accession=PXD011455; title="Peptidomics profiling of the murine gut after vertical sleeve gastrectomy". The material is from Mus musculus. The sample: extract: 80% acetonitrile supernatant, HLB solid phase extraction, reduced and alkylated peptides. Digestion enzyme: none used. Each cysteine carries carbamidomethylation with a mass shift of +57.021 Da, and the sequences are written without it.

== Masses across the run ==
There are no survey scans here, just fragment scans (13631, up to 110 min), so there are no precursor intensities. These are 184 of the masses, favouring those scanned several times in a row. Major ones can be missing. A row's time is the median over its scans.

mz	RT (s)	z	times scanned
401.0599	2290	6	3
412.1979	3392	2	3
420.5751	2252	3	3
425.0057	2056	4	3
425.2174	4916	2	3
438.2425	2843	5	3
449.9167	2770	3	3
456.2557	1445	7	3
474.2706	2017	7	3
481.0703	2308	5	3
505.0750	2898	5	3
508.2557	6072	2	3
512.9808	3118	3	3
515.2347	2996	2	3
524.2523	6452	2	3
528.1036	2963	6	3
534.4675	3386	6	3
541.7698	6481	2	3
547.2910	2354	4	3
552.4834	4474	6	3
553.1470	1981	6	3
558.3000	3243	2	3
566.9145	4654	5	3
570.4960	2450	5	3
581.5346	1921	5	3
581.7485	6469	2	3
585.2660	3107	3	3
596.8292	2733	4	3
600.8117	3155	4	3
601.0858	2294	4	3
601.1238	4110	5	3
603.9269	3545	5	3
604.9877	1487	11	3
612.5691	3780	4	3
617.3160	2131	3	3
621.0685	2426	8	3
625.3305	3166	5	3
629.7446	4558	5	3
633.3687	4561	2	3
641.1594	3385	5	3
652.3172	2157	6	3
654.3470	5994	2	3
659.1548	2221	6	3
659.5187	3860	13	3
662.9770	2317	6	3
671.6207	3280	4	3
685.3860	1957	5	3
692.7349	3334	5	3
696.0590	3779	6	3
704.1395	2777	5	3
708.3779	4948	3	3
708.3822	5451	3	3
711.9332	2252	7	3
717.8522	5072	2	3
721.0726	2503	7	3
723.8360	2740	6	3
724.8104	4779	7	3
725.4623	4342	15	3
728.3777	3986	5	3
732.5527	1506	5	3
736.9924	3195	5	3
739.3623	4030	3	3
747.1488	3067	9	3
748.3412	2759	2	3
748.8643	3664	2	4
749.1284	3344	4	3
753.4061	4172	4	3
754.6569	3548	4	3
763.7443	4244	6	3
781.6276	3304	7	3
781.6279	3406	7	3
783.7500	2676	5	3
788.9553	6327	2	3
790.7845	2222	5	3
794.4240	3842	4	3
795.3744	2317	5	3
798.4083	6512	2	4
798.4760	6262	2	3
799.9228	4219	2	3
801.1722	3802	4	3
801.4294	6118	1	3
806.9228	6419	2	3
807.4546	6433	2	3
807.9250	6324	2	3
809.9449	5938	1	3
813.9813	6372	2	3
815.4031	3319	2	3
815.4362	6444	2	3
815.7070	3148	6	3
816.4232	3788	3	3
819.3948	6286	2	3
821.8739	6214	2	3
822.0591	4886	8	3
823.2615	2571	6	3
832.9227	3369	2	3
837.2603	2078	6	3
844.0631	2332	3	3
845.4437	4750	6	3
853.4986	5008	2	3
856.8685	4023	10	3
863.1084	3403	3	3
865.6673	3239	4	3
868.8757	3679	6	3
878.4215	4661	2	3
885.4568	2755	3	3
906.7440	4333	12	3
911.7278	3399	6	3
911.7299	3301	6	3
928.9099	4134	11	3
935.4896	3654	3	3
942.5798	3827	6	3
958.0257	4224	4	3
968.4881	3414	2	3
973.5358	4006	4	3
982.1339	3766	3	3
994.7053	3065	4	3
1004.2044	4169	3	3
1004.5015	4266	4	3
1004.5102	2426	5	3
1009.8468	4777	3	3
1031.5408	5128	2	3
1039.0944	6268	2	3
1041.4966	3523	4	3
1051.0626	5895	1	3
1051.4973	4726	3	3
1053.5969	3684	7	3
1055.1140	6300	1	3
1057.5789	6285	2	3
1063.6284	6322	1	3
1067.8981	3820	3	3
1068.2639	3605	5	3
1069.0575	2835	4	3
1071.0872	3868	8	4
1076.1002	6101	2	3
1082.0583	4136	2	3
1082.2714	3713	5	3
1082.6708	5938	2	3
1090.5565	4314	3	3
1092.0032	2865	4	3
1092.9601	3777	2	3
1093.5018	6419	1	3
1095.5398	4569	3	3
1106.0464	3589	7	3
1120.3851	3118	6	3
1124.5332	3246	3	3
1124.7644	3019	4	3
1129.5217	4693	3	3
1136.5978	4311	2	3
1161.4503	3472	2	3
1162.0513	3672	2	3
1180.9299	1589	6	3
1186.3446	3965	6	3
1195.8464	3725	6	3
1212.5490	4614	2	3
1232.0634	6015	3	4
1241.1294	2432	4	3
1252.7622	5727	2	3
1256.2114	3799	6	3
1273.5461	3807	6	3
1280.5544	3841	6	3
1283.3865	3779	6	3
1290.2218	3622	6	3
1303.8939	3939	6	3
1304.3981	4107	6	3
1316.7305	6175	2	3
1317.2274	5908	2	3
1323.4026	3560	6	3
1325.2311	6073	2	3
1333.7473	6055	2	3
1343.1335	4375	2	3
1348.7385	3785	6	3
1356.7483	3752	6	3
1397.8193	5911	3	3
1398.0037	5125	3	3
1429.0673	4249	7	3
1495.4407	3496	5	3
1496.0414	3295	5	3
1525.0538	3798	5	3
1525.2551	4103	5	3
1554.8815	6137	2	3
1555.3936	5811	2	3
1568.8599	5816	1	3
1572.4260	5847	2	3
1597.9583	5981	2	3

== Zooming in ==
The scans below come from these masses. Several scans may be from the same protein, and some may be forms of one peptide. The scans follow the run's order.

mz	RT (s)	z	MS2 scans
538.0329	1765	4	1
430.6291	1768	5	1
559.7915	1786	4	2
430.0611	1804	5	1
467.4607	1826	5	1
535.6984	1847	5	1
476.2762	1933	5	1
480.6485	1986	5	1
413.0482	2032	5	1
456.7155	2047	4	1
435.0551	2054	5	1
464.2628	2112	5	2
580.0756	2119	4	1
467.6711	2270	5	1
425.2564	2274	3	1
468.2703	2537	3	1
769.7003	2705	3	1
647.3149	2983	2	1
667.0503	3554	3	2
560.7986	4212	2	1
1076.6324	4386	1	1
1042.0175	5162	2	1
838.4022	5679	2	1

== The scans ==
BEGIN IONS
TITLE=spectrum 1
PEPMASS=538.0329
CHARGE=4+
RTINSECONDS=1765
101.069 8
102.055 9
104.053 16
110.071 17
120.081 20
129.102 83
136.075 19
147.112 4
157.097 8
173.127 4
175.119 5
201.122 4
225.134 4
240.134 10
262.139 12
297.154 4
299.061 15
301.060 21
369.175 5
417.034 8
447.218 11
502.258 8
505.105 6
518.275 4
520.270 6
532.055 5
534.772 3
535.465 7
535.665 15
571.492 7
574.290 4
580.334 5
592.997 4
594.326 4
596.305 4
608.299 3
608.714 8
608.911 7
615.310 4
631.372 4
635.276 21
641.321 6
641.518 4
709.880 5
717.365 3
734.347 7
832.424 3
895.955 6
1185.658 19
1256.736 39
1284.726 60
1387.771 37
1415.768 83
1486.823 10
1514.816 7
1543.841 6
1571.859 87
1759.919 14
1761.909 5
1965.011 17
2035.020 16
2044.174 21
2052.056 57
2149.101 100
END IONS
Possible identities: {"PSIVGRPRHQGVMVGMGQKD": 0.99}
Marked peaks: 262.139 (y2) | 447.218 (y4) | 635.276 (y6) | 734.347 (y7) | 1965.011 (y18) | 2052.056 (y19) | 1185.658 (b11) | 1284.726 (b12) | 1415.768 (b13) | 1571.859 (b15) | 1759.919 (b17) | 2035.020 (y19-NH3) | 157.097 (a2) | 1256.736 (a12) | 1387.771 (a13) | 2149.101 (precursor) | 173.127 (SI-CO internal) | 201.122 (SI internal) | 101.069 (immonium Q) | 104.053 (immonium M) | 110.071 (immonium H)

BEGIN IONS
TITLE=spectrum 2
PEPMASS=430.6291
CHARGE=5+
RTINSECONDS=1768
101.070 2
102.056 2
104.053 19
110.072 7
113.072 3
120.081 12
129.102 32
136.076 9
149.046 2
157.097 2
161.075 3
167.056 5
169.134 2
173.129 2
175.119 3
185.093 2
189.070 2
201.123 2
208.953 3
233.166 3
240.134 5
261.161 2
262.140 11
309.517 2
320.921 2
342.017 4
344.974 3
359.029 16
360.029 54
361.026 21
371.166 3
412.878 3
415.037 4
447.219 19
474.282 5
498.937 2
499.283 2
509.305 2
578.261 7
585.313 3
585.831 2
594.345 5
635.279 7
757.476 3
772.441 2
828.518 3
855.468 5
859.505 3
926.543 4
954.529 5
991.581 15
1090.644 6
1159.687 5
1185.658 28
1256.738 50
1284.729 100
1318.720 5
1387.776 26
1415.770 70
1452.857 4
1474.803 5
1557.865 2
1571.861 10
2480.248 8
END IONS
The same neutral mass as scan 1, in a different charge state and at about the same time. Recurring here: scan 1's b11, b12, b13, b15, y2, y4 and y6.
Possible identities: {"PSIVGRPRHQGVMVGMGQKD": 0.90}
Marked peaks: 262.140 (y2) | 447.219 (y4) | 578.261 (y5) | 635.279 (y6) | 185.093 (b2) | 1185.658 (b11) | 1284.729 (b12) | 1415.770 (b13) | 1571.861 (b15) | 157.097 (a2) | 1256.738 (a12) | 1387.776 (a13) | 161.075 (GM-CO internal) | 173.129 (SI-CO internal) | 189.070 (GM internal) | 201.123 (SI internal) | 101.070 (immonium Q) | 104.053 (immonium M) | 110.072 (immonium H)

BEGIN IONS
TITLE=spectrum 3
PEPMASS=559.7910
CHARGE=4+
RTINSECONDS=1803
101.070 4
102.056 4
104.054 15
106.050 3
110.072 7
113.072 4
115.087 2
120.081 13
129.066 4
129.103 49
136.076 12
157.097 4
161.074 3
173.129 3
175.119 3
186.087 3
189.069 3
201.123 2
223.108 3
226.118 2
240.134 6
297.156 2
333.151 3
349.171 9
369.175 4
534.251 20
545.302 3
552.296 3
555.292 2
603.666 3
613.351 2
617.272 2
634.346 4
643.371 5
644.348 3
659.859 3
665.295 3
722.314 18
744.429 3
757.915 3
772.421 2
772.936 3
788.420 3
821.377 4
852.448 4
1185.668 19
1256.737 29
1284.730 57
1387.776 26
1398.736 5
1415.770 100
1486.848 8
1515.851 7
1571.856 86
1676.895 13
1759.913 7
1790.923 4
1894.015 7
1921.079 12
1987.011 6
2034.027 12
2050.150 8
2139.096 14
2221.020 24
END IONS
Relative to scan 2, the neutral mass is about 87.03 Da heavier. Shared peaks include scan 2's b11, b12, b13 and b15. Moved by the same mass: that scan's y2 to 349.171 (y3 here), y4 to 534.251 (y5 here), y5 to 665.295 (y6 here), y6 to 722.314 (y7 here).
Possible identities: {"PSIVGRPRHQGVMVGMGQKDS": 0.99}
Marked peaks: 106.050 (y1) | 349.171 (y3) | 534.251 (y5) | 665.295 (y6) | 333.151 (y6(2+)) | 722.314 (y7) | 821.377 (y8) | 2139.096 (y20) | 1185.668 (b11) | 1284.730 (b12) | 1415.770 (b13) | 757.915 (b14(2+)) | 1571.856 (b15) | 1759.913 (b17) | 2034.027 (y19-H2O) | 634.346 (b12-NH3(2+)) | 1398.736 (b13-NH3) | 157.097 (a2) | 1256.737 (a12) | 1387.776 (a13) | 555.292 (precursor-H2O(4+)) | 161.074 (GM-CO internal) | 173.129 (SI-CO internal) | 186.087 (QG internal) | 189.069 (GM internal) | 201.123 (SI internal) | 101.070 (immonium Q) | 104.054 (immonium M) | 110.072 (immonium H)

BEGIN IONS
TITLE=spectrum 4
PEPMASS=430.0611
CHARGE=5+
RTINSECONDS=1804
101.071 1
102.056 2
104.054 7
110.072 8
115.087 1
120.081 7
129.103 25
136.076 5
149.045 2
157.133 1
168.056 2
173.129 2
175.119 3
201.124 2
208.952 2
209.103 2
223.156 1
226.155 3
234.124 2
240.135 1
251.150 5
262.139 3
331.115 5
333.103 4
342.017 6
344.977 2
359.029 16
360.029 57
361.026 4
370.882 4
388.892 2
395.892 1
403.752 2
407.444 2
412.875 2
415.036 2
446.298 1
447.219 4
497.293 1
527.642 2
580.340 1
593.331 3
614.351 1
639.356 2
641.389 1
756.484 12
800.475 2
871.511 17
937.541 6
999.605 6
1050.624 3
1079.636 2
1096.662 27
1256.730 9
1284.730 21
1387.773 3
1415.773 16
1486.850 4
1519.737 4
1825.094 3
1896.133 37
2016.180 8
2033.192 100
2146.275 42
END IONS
Possible identities: {"IHAKRVTIMPKDIQLARR": 0.99}
Marked peaks: 175.119 (y1) | 756.484 (y6) | 871.511 (y7) | 999.605 (y8) | 1096.662 (y9) | 614.351 (y10(2+)) | 1825.094 (y15) | 1896.133 (y16) | 2033.192 (y17) | 407.444 (y17(5+)) | 251.150 (b2) | 403.752 (b7(2+)) | 1050.624 (b9) | 1079.636 (y9-NH3) | 2016.180 (y17-NH3) | 1486.850 (b13-NH3) | 223.156 (a2) | 2146.275 (precursor) | 173.129 (VT-CO internal) | 201.124 (VT internal) | 209.103 (HA internal) | 226.155 (PK internal) | 101.071 (immonium Q) | 104.054 (immonium M) | 110.072 (immonium H)

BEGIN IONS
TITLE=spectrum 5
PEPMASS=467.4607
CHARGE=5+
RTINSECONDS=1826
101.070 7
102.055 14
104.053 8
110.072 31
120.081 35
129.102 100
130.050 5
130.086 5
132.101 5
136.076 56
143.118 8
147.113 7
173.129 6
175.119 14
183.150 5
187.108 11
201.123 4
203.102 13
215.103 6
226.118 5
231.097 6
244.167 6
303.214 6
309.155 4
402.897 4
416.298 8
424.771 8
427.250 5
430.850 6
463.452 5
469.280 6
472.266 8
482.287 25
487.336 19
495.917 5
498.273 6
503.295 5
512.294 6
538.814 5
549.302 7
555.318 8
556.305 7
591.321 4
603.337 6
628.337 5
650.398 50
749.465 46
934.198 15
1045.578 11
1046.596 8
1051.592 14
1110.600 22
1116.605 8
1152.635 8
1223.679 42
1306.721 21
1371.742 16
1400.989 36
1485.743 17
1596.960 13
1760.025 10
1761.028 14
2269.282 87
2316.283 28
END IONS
Possible identities: {"TEHAKRKTVTAM(ox)DVVYALKR": 0.99}
Marked peaks: 175.119 (y1) | 303.214 (y2) | 416.298 (y3) | 487.336 (y4) | 244.167 (y4(2+)) | 650.398 (y5) | 749.465 (y6) | 424.771 (y7(2+)) | 482.287 (y8(2+)) | 1110.600 (y9) | 591.321 (y10(2+)) | 1116.605 (y19(2+)) | 231.097 (b2) | 1051.592 (b9) | 1152.635 (b10) | 1223.679 (b11) | 1485.743 (b13) | 495.917 (b13(3+)) | 1046.596 (y9-CH4SO) | 603.337 (b11-H2O(2+)) | 1306.721 (b12-CH4SO) | 203.102 (a2) | 173.129 (TV-CO internal) | 187.108 (DV-CO internal) | 201.123 (TV internal) | 215.103 (DV internal) | 102.055 (immonium E) | 104.053 (immonium M) | 110.072 (immonium H) | 136.076 (immonium Y)

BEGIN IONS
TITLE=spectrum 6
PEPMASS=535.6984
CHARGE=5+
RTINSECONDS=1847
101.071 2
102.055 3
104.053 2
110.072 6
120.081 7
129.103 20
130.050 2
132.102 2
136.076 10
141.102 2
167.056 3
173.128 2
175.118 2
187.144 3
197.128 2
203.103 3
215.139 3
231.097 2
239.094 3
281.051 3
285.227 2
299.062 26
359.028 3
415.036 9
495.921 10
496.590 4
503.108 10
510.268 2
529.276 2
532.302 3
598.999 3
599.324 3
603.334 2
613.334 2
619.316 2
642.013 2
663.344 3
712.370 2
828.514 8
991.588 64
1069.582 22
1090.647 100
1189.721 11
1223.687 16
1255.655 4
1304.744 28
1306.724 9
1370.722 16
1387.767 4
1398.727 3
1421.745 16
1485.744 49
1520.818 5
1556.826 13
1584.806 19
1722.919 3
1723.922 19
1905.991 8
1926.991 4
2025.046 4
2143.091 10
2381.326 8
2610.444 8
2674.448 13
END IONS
Relative to scan 5, the neutral mass is about 341.19 Da heavier. Recurring here: scan 5's b2, b11, b13, b13(3+) and y1. Moved by the same mass: scan 5's y4 to 828.514 (y7 here), y5 to 991.588 (y8 here), y6 to 1090.647 (y9 here).
Possible identities: {"TEHAKRKTVTAM(ox)DVVYALKRQGR": 0.90}
Marked peaks: 175.118 (y1) | 828.514 (y7) | 991.588 (y8) | 1090.647 (y9) | 1189.721 (y10) | 1304.744 (y11) | 1722.919 (y15) | 231.097 (b2) | 1223.687 (b11) | 1370.722 (b12) | 1485.744 (b13) | 495.921 (b13(3+)) | 1584.806 (b14) | 603.334 (b11-H2O(2+)) | 1306.724 (b12-CH4SO) | 1421.745 (b13-CH4SO) | 1520.818 (b14-CH4SO) | 203.103 (a2) | 1556.826 (a14) | 2674.448 (precursor) | 101.071 (immonium Q) | 102.055 (immonium E) | 104.053 (immonium M) | 110.072 (immonium H) | 136.076 (immonium Y)

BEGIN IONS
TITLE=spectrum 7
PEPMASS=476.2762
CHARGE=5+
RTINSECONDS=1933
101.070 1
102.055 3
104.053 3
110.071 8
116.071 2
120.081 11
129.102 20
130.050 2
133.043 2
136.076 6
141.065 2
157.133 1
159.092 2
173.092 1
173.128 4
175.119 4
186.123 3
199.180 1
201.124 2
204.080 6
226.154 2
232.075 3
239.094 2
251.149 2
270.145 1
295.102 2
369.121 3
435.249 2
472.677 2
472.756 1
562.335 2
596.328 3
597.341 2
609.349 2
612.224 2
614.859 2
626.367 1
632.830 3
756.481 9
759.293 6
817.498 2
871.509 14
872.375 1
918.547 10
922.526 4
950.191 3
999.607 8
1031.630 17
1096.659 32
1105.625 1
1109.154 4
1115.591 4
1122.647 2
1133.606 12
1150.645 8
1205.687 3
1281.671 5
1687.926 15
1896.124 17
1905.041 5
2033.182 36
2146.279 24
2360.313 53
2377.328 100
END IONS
Relative to scan 4, the neutral mass is about 231.08 Da heavier. Shared peaks include that scan's y1, y6, y7, y8, y9, y16 and y17. Shifted by that mass: scan 4's b9 to 1281.671 (b11 here).
Possible identities: {"CAIHAKRVTIMPKDIQLARR": 0.99}
Marked peaks: 175.119 (y1) | 756.481 (y6) | 871.509 (y7) | 999.607 (y8) | 1096.659 (y9) | 1896.124 (y16) | 2033.182 (y17) | 2146.279 (y18) | 1109.154 (y19(2+)) | 232.075 (b2) | 1150.645 (b10) | 1281.671 (b11) | 626.367 (y5-NH3) | 1133.606 (b10-NH3) | 632.830 (b11-NH3(2+)) | 133.043 (a1) | 204.080 (a2) | 1122.647 (a10) | 472.677 (precursor-H2O(5+)) | 2377.328 (precursor) | 101.070 (immonium Q) | 104.053 (immonium M) | 110.071 (immonium H)

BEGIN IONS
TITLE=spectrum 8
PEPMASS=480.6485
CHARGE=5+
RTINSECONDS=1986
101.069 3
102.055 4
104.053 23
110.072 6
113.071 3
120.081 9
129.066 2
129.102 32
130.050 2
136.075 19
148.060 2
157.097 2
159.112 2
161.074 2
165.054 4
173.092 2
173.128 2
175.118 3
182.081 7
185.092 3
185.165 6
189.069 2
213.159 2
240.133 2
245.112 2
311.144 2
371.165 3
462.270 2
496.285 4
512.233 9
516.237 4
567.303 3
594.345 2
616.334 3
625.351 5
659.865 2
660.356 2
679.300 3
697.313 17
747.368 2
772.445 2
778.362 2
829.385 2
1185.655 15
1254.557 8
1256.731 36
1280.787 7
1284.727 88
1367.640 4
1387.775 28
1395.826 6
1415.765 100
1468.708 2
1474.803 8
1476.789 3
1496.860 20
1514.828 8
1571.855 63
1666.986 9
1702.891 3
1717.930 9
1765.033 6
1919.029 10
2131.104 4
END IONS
Compared with scan 3, this peptide measures about 163.07 Da heavier. Shared peaks include that scan's b11, b12, b13 and b15. Moved by the same mass: scan 3's y3 to 512.233 (y4 here), y5 to 697.313 (y6 here).
Possible identities: {"PSIVGRPRHQGVMVGMGQKDSY": 0.90}
Marked peaks: 182.081 (y1) | 512.233 (y4) | 697.313 (y6) | 185.092 (b2) | 1185.655 (b11) | 1284.727 (b12) | 1415.765 (b13) | 1514.828 (b14) | 1571.855 (b15) | 1702.891 (b16) | 2131.104 (b20) | 679.300 (y6-H2O) | 1254.557 (y12-NH3) | 157.097 (a2) | 1256.731 (a12) | 1387.775 (a13) | 161.074 (GM-CO internal) | 185.165 (IV-CO internal) | 189.069 (GM internal) | 213.159 (IV internal) | 104.053 (immonium M) | 110.072 (immonium H) | 136.075 (immonium Y)

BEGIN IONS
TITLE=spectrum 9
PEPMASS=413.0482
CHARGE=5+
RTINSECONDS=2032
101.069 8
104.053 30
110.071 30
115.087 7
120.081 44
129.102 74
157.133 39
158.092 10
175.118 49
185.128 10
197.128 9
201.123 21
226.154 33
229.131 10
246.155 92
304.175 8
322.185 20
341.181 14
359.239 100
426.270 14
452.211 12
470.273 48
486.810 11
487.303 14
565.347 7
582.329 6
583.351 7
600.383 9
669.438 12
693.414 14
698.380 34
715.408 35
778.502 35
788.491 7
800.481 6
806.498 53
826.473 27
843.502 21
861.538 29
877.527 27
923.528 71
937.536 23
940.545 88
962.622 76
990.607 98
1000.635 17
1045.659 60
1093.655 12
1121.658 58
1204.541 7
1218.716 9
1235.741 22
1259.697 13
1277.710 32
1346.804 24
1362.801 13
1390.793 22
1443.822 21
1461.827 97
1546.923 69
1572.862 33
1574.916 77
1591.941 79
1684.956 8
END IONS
Possible identities: {"AIHAKRVTIMPKDIQLAR": 0.99}
Marked peaks: 175.118 (y1) | 246.155 (y2) | 359.239 (y3) | 600.383 (y5) | 715.408 (y6) | 843.502 (y7) | 185.128 (b2) | 322.185 (b3) | 877.527 (b8) | 1121.658 (b10) | 1218.716 (b11) | 1346.804 (b12) | 1461.827 (b13) | 1574.916 (b14) | 158.092 (y1-NH3) | 229.131 (y2-NH3) | 470.273 (y4-NH3) | 583.351 (y5-NH3) | 698.380 (y6-NH3) | 826.473 (y7-NH3) | 923.528 (y8-NH3) | 304.175 (b3-H2O) | 486.810 (b9-H2O(2+)) | 1443.822 (b13-H2O) | 1684.956 (b15-H2O) | 157.133 (a2) | 1546.923 (a14) | 201.123 (VT internal) | 226.154 (PK internal) | 341.181 (PKD internal) | 426.270 (IQLA internal) | 104.053 (immonium M) | 110.071 (immonium H)

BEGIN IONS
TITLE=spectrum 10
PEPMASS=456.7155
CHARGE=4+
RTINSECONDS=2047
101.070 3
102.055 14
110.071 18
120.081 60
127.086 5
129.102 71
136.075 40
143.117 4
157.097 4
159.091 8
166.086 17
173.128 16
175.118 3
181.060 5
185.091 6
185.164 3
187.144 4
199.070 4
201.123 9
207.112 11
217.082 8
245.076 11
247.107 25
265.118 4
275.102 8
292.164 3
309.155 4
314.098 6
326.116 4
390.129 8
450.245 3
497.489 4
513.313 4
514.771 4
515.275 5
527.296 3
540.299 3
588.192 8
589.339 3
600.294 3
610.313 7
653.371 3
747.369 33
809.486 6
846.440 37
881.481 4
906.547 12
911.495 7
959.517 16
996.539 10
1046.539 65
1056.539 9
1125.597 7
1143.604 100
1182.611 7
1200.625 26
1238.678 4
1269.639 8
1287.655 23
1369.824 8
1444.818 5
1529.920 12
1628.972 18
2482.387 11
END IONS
Possible identities: {"EYDESGPSIVHRKCF": 0.99}
Marked peaks: 166.086 (y1) | 326.116 (y2) | 610.313 (y4) | 747.369 (y5) | 846.440 (y6) | 959.517 (y7) | 1143.604 (y9) | 1200.625 (y10) | 1287.655 (y11) | 514.771 (y8-H2O(2+)) | 1125.597 (y9-H2O) | 1182.611 (y10-H2O) | 1269.639 (y11-H2O) | 275.102 (b2-H2O) | 390.129 (b3-H2O) | 102.055 (a1) | 265.118 (a2) | 157.097 (PS-CO internal) | 173.128 (SI-CO internal) | 185.091 (PS internal) | 199.070 (ES-H2O internal) | 201.123 (SI internal) | 217.082 (ES internal) | 245.076 (DE internal) | 110.071 (immonium H) | 120.081 (immonium F) | 136.075 (immonium Y) | 515.275 (y8-H2O(2+) 13C)

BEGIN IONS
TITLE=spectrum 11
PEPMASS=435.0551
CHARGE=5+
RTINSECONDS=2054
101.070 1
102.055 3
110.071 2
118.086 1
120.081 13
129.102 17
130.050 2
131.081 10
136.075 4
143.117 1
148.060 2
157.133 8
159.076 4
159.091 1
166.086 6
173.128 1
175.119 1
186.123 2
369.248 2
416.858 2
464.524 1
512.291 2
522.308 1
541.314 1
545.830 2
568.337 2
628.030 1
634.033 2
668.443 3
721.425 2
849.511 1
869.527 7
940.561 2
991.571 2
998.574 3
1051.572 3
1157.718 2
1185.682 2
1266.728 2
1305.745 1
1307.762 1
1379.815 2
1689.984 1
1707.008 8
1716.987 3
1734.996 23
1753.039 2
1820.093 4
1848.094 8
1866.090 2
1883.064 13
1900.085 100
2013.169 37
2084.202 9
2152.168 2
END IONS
Possible identities: {"SALPRWKQQNIKKEKGLF": 0.90}
Marked peaks: 166.086 (y1) | 721.425 (y6) | 849.511 (y7) | 1900.085 (y15) | 634.033 (y15(3+)) | 2013.169 (y16) | 2084.202 (y17) | 159.076 (b2) | 1883.064 (y15-NH3) | 998.574 (y16-NH3(2+)) | 131.081 (a2) | 186.123 (KG internal) | 568.337 (PRWK internal) | 101.070 (immonium Q) | 102.055 (immonium E) | 120.081 (immonium F) | 159.091 (immonium W)

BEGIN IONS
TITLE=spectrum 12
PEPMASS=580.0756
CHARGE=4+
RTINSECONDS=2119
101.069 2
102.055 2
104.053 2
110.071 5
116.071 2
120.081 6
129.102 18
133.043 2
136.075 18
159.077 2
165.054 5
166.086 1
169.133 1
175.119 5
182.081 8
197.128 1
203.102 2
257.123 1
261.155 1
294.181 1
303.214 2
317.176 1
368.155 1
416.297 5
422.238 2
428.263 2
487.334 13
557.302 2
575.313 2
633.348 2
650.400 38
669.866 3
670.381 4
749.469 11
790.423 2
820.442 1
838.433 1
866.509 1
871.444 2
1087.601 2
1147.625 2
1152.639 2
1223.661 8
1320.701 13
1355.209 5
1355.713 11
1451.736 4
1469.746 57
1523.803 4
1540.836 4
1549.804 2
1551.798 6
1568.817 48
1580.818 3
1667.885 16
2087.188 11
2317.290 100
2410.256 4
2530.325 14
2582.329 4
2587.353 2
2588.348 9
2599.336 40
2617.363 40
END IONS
Against scan 5, the neutral mass is about 15.99 Da lighter. Recurring here: that scan's b10, y1, y2, y3, y4, y5 and y6. Shifted by that mass: that scan's b13 to 1469.746.
Possible identities: {"TEHAKRKTVTAMDVVYALKR": 0.99}
Marked peaks: 175.119 (y1) | 303.214 (y2) | 416.297 (y3) | 487.334 (y4) | 650.400 (y5) | 749.469 (y6) | 2087.188 (y18) | 368.155 (b3) | 1152.639 (b10) | 1469.746 (b13) | 1568.817 (b14) | 1667.885 (b15) | 1147.625 (y10-H2O) | 1451.736 (b13-H2O) | 1551.798 (b14-NH3) | 203.102 (a2) | 2317.290 (precursor) | 102.055 (immonium E) | 104.053 (immonium M) | 110.071 (immonium H) | 136.075 (immonium Y)

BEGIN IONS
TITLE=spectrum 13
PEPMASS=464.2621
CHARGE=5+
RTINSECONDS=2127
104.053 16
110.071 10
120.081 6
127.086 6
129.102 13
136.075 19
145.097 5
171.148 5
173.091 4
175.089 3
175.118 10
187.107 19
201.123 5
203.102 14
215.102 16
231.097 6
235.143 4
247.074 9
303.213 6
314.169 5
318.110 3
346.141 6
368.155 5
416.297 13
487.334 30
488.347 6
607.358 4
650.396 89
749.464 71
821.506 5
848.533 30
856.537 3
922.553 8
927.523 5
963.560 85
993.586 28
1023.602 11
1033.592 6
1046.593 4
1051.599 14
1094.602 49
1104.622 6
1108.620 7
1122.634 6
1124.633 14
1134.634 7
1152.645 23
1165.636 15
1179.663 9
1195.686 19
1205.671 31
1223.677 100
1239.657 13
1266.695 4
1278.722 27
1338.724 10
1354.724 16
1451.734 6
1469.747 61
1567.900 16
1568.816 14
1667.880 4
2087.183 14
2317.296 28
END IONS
Same neutral mass as scan 12, in a different charge state and at about the same time. The peaks in common include scan 12's b15, y1, y2, y3, y4, y5, y6 and y18.
Possible identities: {"TEHAKRKTVTAMDVVYALKR": 0.99}
Marked peaks: 175.118 (y1) | 303.213 (y2) | 416.297 (y3) | 487.334 (y4) | 650.396 (y5) | 749.464 (y6) | 848.533 (y7) | 963.560 (y8) | 1094.602 (y9) | 1165.636 (y10) | 1266.695 (y11) | 2087.183 (y18) | 1108.620 (y19(2+)) | 231.097 (b2) | 368.155 (b3) | 1051.599 (b9) | 1152.645 (b10) | 1223.677 (b11) | 1354.724 (b12) | 1469.747 (b13) | 1568.816 (b14) | 1667.880 (b15) | 1033.592 (b9-H2O) | 1134.634 (b10-H2O) | 1205.671 (b11-H2O) | 1451.734 (b13-H2O) | 203.102 (a2) | 1023.602 (a9) | 1195.686 (a11) | 145.097 (TA-CO internal) | 173.091 (TA internal) | 187.107 (DV-CO internal) | 201.123 (TV internal) | 215.102 (DV internal) | 247.074 (MD internal) | 314.169 (DVV internal) | 318.110 (AMD internal) | 346.141 (MDV internal) | 104.053 (immonium M) | 110.071 (immonium H) | 136.075 (immonium Y)

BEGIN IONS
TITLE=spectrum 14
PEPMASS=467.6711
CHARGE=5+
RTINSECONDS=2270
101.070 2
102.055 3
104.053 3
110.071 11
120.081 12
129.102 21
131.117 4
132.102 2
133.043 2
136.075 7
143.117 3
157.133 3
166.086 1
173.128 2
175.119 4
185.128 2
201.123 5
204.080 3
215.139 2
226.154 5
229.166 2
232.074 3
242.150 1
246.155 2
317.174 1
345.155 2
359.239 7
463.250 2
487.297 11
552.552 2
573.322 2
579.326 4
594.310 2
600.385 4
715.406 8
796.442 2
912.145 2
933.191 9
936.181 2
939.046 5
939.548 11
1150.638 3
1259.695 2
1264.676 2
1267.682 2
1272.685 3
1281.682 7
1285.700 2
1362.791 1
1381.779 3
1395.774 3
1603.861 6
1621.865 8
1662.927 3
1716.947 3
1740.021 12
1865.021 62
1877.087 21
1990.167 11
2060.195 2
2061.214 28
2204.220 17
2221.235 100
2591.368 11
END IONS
Relative to scan 9, this peptide measures about 273.11 Da heavier. The peaks in common include scan 9's y1, y2, y3, y5 and y6. Moved by the same mass: that scan's b8 to 1150.638 (b10 here).
Possible identities: {"LCAIHAKRVTIMPKDIQLAR": 0.99}
Marked peaks: 175.119 (y1) | 246.155 (y2) | 359.239 (y3) | 487.297 (y4) | 600.385 (y5) | 715.406 (y6) | 1740.021 (y15) | 1877.087 (y16) | 939.046 (y16(2+)) | 1990.167 (y17) | 2061.214 (y18) | 2221.235 (y19) | 345.155 (b3) | 1150.638 (b10) | 2204.220 (y19-NH3) | 1716.947 (b15-H2O) | 157.133 (AI-CO internal) | 173.128 (VT-CO internal) | 185.128 (AI internal) | 201.123 (VT internal) | 204.080 (CA-CO internal) | 215.139 (TI internal) | 226.154 (PK internal) | 232.074 (CA internal) | 242.150 (IQ internal) | 101.070 (immonium Q) | 104.053 (immonium M) | 110.071 (immonium H) | 133.043 (immonium C(cam))

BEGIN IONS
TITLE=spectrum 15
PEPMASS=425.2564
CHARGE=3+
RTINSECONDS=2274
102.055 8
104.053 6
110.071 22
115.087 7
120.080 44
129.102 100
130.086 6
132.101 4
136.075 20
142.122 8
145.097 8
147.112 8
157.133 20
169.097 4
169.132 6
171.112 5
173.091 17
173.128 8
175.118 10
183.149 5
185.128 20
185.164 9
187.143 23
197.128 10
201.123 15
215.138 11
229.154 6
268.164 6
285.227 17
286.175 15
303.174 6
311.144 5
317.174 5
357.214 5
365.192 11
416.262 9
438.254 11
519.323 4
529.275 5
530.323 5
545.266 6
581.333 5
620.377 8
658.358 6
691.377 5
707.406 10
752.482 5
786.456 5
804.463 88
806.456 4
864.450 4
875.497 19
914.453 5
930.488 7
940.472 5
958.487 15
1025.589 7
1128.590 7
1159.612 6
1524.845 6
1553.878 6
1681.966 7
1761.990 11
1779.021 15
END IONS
Possible identities: {"ITALAPSTMKIK": 0.99}
Marked peaks: 147.112 (y1) | 620.377 (y5) | 707.406 (y6) | 804.463 (y7) | 875.497 (y8) | 438.254 (y8(2+)) | 215.138 (b2) | 286.175 (b3) | 129.102 (y1-H2O) | 130.086 (y1-NH3) | 786.456 (y7-H2O) | 197.128 (b2-H2O) | 268.164 (b3-H2O) | 187.143 (a2) | 357.214 (TALA internal) | 658.358 (PSTMKI internal) | 104.053 (immonium M)

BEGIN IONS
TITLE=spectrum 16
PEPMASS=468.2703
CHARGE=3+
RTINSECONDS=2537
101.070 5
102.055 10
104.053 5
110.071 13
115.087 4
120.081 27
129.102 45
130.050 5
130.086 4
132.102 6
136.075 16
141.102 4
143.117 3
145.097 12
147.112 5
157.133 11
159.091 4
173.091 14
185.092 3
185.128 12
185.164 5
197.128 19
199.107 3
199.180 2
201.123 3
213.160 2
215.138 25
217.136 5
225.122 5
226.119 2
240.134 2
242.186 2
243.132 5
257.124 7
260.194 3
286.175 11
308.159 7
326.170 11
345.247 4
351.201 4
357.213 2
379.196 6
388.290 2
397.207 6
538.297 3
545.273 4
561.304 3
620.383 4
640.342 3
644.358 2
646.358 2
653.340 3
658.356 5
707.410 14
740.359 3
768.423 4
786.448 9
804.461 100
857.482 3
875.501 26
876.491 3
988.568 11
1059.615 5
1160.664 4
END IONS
Relative to scan 15, the neutral mass is about 129.04 Da heavier. The peaks in common include scan 15's y1, y5, y6, y7 and y8.
Possible identities: {"EITALAPSTMKIK": 0.99}
Marked peaks: 147.112 (y1) | 260.194 (y2) | 388.290 (y3) | 620.383 (y5) | 707.410 (y6) | 804.461 (y7) | 875.501 (y8) | 988.568 (y9) | 1059.615 (y10) | 1160.664 (y11) | 243.132 (b2) | 129.102 (y1-H2O) | 130.086 (y1-NH3) | 242.186 (y2-H2O) | 786.448 (y7-H2O) | 857.482 (y8-H2O) | 225.122 (b2-H2O) | 326.170 (b3-H2O) | 397.207 (b4-H2O) | 102.055 (a1) | 215.138 (a2) | 145.097 (TA-CO internal) | 157.133 (AL-CO internal) | 173.091 (TA internal) | 185.092 (PS internal) | 185.128 (AL internal) | 286.175 (ITA internal) | 357.213 (TALA internal) | 545.273 (PSTMK internal) | 658.356 (PSTMKI internal) | 104.053 (immonium M)

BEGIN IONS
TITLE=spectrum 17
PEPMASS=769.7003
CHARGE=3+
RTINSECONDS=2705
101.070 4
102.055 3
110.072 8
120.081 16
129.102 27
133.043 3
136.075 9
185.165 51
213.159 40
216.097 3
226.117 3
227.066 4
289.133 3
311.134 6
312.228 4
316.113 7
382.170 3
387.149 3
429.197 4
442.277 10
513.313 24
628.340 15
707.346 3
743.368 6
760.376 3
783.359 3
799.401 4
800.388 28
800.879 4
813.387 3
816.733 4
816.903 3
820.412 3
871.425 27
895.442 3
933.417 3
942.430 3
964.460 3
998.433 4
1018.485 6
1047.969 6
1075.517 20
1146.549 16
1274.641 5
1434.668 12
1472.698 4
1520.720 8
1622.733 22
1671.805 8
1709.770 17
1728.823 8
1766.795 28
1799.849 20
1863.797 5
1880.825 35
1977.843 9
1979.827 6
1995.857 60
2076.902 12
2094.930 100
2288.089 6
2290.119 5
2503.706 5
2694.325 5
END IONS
Possible identities: {"LVVDNGSGMCKAGFAGDDAPRAV": 0.99}
Marked peaks: 442.277 (y4) | 513.313 (y5) | 628.340 (y6) | 743.368 (y7) | 800.388 (y8) | 871.425 (y9) | 1018.485 (y10) | 1075.517 (y11) | 1146.549 (y12) | 1274.641 (y13) | 1434.668 (y14) | 783.359 (y15(2+)) | 1622.733 (y16) | 1709.770 (y17) | 1766.795 (y18) | 1880.825 (y19) | 1995.857 (y20) | 998.433 (y20(2+)) | 2094.930 (y21) | 1047.969 (y21(2+)) | 213.159 (b2) | 312.228 (b3) | 933.417 (b19(2+)) | 1863.797 (y19-NH3) | 1977.843 (y20-H2O) | 2076.902 (y21-H2O) | 185.165 (a2) | 289.133 (CK internal) | 120.081 (immonium F) | 133.043 (immonium C(cam))

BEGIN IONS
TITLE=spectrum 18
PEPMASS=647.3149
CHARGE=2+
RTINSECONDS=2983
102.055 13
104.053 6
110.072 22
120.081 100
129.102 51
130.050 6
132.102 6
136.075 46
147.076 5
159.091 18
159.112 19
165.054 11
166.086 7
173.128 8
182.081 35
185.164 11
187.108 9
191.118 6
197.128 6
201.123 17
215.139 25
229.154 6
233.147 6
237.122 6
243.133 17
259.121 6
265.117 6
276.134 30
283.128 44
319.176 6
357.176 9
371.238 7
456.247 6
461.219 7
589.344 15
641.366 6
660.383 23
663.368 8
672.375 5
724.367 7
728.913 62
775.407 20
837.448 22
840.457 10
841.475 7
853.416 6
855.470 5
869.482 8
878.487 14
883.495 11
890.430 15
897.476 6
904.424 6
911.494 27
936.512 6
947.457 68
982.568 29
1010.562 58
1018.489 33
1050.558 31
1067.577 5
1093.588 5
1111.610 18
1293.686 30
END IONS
Possible identities: {"AGFAGDDAPRAVF": 0.99}
Marked peaks: 166.086 (y1) | 589.344 (y5) | 660.383 (y6) | 775.407 (y7) | 890.430 (y8) | 947.457 (y9) | 1018.489 (y10) | 276.134 (b3) | 120.081 (immonium F)

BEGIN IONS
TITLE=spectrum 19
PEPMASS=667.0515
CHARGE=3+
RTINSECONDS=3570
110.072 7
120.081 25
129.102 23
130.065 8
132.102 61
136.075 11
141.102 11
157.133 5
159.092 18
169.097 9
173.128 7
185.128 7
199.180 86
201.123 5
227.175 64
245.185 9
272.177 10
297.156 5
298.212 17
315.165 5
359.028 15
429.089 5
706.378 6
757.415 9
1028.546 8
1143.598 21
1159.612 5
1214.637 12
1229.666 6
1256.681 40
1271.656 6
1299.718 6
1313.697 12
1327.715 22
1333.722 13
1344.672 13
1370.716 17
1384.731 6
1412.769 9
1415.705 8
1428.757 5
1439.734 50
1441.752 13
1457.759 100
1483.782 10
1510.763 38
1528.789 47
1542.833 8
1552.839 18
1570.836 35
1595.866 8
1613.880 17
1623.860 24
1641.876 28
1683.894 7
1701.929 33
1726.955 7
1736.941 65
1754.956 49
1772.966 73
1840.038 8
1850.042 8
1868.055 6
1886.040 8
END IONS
Possible identities: {"IIAPPERKYSVWIGGSIL": 0.90}
Marked peaks: 132.102 (y1) | 245.185 (y2) | 1701.929 (y15) | 1772.966 (y16) | 1886.040 (y17) | 227.175 (b2) | 298.212 (b3) | 1754.956 (b16) | 1868.055 (b17) | 1736.941 (b16-H2O) | 1850.042 (b17-H2O) | 199.180 (a2) | 1726.955 (a16) | 1840.038 (a17) | 315.165 (IGGS internal) | 136.075 (immonium Y) | 159.092 (immonium W)

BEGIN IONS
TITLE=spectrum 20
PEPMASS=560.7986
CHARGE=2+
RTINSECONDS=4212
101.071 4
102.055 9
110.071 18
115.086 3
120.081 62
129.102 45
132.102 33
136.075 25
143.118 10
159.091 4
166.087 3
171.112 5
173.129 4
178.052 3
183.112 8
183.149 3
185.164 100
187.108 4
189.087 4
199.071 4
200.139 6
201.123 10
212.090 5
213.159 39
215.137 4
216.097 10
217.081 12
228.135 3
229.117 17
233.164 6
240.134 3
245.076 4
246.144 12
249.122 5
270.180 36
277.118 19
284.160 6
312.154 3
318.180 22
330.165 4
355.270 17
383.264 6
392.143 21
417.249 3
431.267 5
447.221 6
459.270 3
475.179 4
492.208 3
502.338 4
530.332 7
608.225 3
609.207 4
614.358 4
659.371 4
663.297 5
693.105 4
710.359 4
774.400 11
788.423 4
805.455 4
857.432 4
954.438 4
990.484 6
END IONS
Possible identities: {"LVGLFEDTNL": 0.99}
Marked peaks: 132.102 (y1) | 246.144 (y2) | 213.159 (b2) | 270.180 (b3) | 383.264 (b4) | 530.332 (b5) | 659.371 (b6) | 774.400 (b7) | 228.135 (y2-H2O) | 229.117 (y2-NH3) | 330.165 (y3-NH3) | 990.484 (y9-NH3) | 857.432 (b8-H2O) | 185.164 (a2) | 355.270 (a4) | 502.338 (a5) | 143.118 (GL-CO internal) | 171.112 (GL internal) | 189.087 (DT-CO internal) | 199.071 (DT-H2O internal) | 216.097 (TN internal) | 217.081 (DT internal) | 245.076 (ED internal) | 249.122 (FE-CO internal) | 277.118 (FE internal) | 318.180 (GLF internal) | 392.143 (FED internal) | 417.249 (VGLF internal) | 447.221 (GLFE internal) | 102.055 (immonium E) | 120.081 (immonium F)

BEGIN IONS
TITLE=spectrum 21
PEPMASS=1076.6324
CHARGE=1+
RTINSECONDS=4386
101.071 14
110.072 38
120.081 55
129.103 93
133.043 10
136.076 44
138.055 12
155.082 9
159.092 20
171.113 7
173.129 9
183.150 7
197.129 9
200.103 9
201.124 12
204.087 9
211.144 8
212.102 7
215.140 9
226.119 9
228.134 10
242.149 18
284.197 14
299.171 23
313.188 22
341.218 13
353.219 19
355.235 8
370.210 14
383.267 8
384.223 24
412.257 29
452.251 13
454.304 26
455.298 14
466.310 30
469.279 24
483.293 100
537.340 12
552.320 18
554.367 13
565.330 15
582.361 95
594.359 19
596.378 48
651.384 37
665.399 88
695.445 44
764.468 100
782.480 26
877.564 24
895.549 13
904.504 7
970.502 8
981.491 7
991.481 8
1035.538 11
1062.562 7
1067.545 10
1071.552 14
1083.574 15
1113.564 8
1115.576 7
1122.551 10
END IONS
Possible identities: {"VAIQAVLSLY": 0.99}
Marked peaks: 171.113 (b2) | 284.197 (b3) | 412.257 (b4) | 483.293 (b5) | 582.361 (b6) | 695.445 (b7) | 782.480 (b8) | 565.330 (b6-NH3) | 764.468 (b8-H2O) | 455.298 (a5) | 554.367 (a6) | 173.129 (LS-CO internal) | 200.103 (QA internal) | 201.124 (LS internal) | 242.149 (IQ internal) | 299.171 (QAV internal) | 313.188 (AIQ internal) | 384.223 (AIQA internal) | 101.071 (immonium Q) | 136.076 (immonium Y)

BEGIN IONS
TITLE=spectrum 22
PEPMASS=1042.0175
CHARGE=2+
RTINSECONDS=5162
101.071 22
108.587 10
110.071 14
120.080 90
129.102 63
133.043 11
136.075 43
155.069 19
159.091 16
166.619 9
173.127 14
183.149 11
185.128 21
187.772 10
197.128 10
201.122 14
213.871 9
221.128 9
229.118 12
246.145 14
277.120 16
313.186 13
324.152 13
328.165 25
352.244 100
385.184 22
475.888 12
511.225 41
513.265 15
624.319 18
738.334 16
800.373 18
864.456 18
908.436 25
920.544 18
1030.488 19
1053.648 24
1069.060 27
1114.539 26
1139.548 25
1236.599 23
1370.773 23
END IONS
Possible identities: {"ALQEASEAYLVGLFEDTNL": 0.90}
Marked peaks: 246.145 (y2) | 738.334 (y6) | 908.436 (y8) | 185.128 (b2) | 313.186 (b3) | 513.265 (b5) | 800.373 (b8) | 229.118 (y2-NH3) | 101.071 (immonium Q) | 120.080 (immonium F) | 136.075 (immonium Y)

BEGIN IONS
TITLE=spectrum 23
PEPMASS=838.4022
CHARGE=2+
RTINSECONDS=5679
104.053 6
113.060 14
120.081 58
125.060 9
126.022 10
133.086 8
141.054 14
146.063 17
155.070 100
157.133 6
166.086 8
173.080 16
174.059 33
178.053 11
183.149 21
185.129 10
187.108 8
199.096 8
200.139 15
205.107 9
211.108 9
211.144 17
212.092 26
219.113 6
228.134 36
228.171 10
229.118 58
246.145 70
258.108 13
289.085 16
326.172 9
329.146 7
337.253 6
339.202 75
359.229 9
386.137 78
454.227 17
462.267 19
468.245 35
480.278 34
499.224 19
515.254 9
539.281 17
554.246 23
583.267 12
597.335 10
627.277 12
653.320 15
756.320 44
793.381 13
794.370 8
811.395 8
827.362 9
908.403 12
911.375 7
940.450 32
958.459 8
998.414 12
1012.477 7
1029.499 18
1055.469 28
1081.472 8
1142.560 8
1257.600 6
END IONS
Possible identities: {"(ac)-MDPLQEANGTFALNL": 0.99}
Marked peaks: 246.145 (y2) | 359.229 (y3) | 174.059 (b1) | 289.085 (b2) | 386.137 (b3) | 499.224 (b4) | 627.277 (b5) | 756.320 (b6) | 827.362 (b7) | 998.414 (b9) | 228.134 (y2-H2O) | 229.118 (y2-NH3) | 1081.472 (b10-H2O) | 146.063 (a1) | 326.172 (DPL internal) | 329.146 (QEA internal) | 339.202 (PLQ internal) | 454.227 (DPLQ internal) | 468.245 (PLQE internal) | 539.281 (PLQEA internal) | 653.320 (PLQEAN internal) | 104.053 (immonium M) | 120.081 (immonium F)

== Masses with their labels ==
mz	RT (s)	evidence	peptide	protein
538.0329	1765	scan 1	PSIVGRPRHQGVMVGMGQKD	Actb (or a close relative)
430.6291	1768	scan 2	PSIVGRPRHQGVMVGMGQKD	Actb (or a close relative)
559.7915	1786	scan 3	PSIVGRPRHQGVMVGMGQKDS	Actb (or a close relative)
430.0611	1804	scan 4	IHAKRVTIMPKDIQLARR	H3-3a (or a close relative)
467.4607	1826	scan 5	TEHAKRKTVTAM(ox)DVVYALKR	H4c1
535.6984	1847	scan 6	TEHAKRKTVTAM(ox)DVVYALKRQGR	H4c1
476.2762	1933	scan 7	CAIHAKRVTIMPKDIQLARR	H3-3a (or a close relative)
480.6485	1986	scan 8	PSIVGRPRHQGVMVGMGQKDSY	Actb (or a close relative)
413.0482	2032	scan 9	AIHAKRVTIMPKDIQLAR	H3-3a (or a close relative)
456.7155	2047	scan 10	EYDESGPSIVHRKCF	Actb (or a close relative)
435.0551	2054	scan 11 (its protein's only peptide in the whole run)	SALPRWKQQNIKKEKGLF	Vil1 (rests on one peptide)
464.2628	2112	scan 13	TEHAKRKTVTAMDVVYALKR	H4c1
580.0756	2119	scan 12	TEHAKRKTVTAMDVVYALKR	H4c1
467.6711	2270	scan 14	LCAIHAKRVTIMPKDIQLAR	H3-3a (or a close relative)
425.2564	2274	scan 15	ITALAPSTMKIK	Actb (or a close relative)
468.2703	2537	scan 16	EITALAPSTMKIK	Actb (or a close relative)
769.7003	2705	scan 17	LVVDNGSGMCKAGFAGDDAPRAV	Actb
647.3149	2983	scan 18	AGFAGDDAPRAVF	Actb (or a close relative)
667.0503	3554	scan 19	IIAPPERKYSVWIGGSIL	Actb (or a close relative)
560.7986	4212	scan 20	LVGLFEDTNL	H3-3a (or a close relative)
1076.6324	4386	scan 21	VAIQAVLSLY	Actb (or a close relative)
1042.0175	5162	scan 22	ALQEASEAYLVGLFEDTNL	H3-3a (or a close relative)
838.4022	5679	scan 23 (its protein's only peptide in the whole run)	(ac)-MDPLQEANGTFALNL	Serpinb6 (rests on one peptide)

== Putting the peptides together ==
- Scans 1, 2, 3, 8, 10, 15, 16, 17, 18, 19 and 21: 10 peptides of Actin, cytoplasmic 1 (Actb, P60710). These scans cover residues 8-53, 134-143, 316-346 and 361-375 of its 375 residues. 9 of the peptides could also come from a close relative.
- Scans 4, 7, 9, 14, 20 and 22: 6 peptides of Histone H3.3 (H3-3a, P84244). These scans cover residues 92-130 of its 136 residues. Each could also come from a close relative.
- Scans 5, 6, 12 and 13: 2 peptides of Histone H4 (H4c1, P62806). These scans cover residues 74-96 of its 103 residues.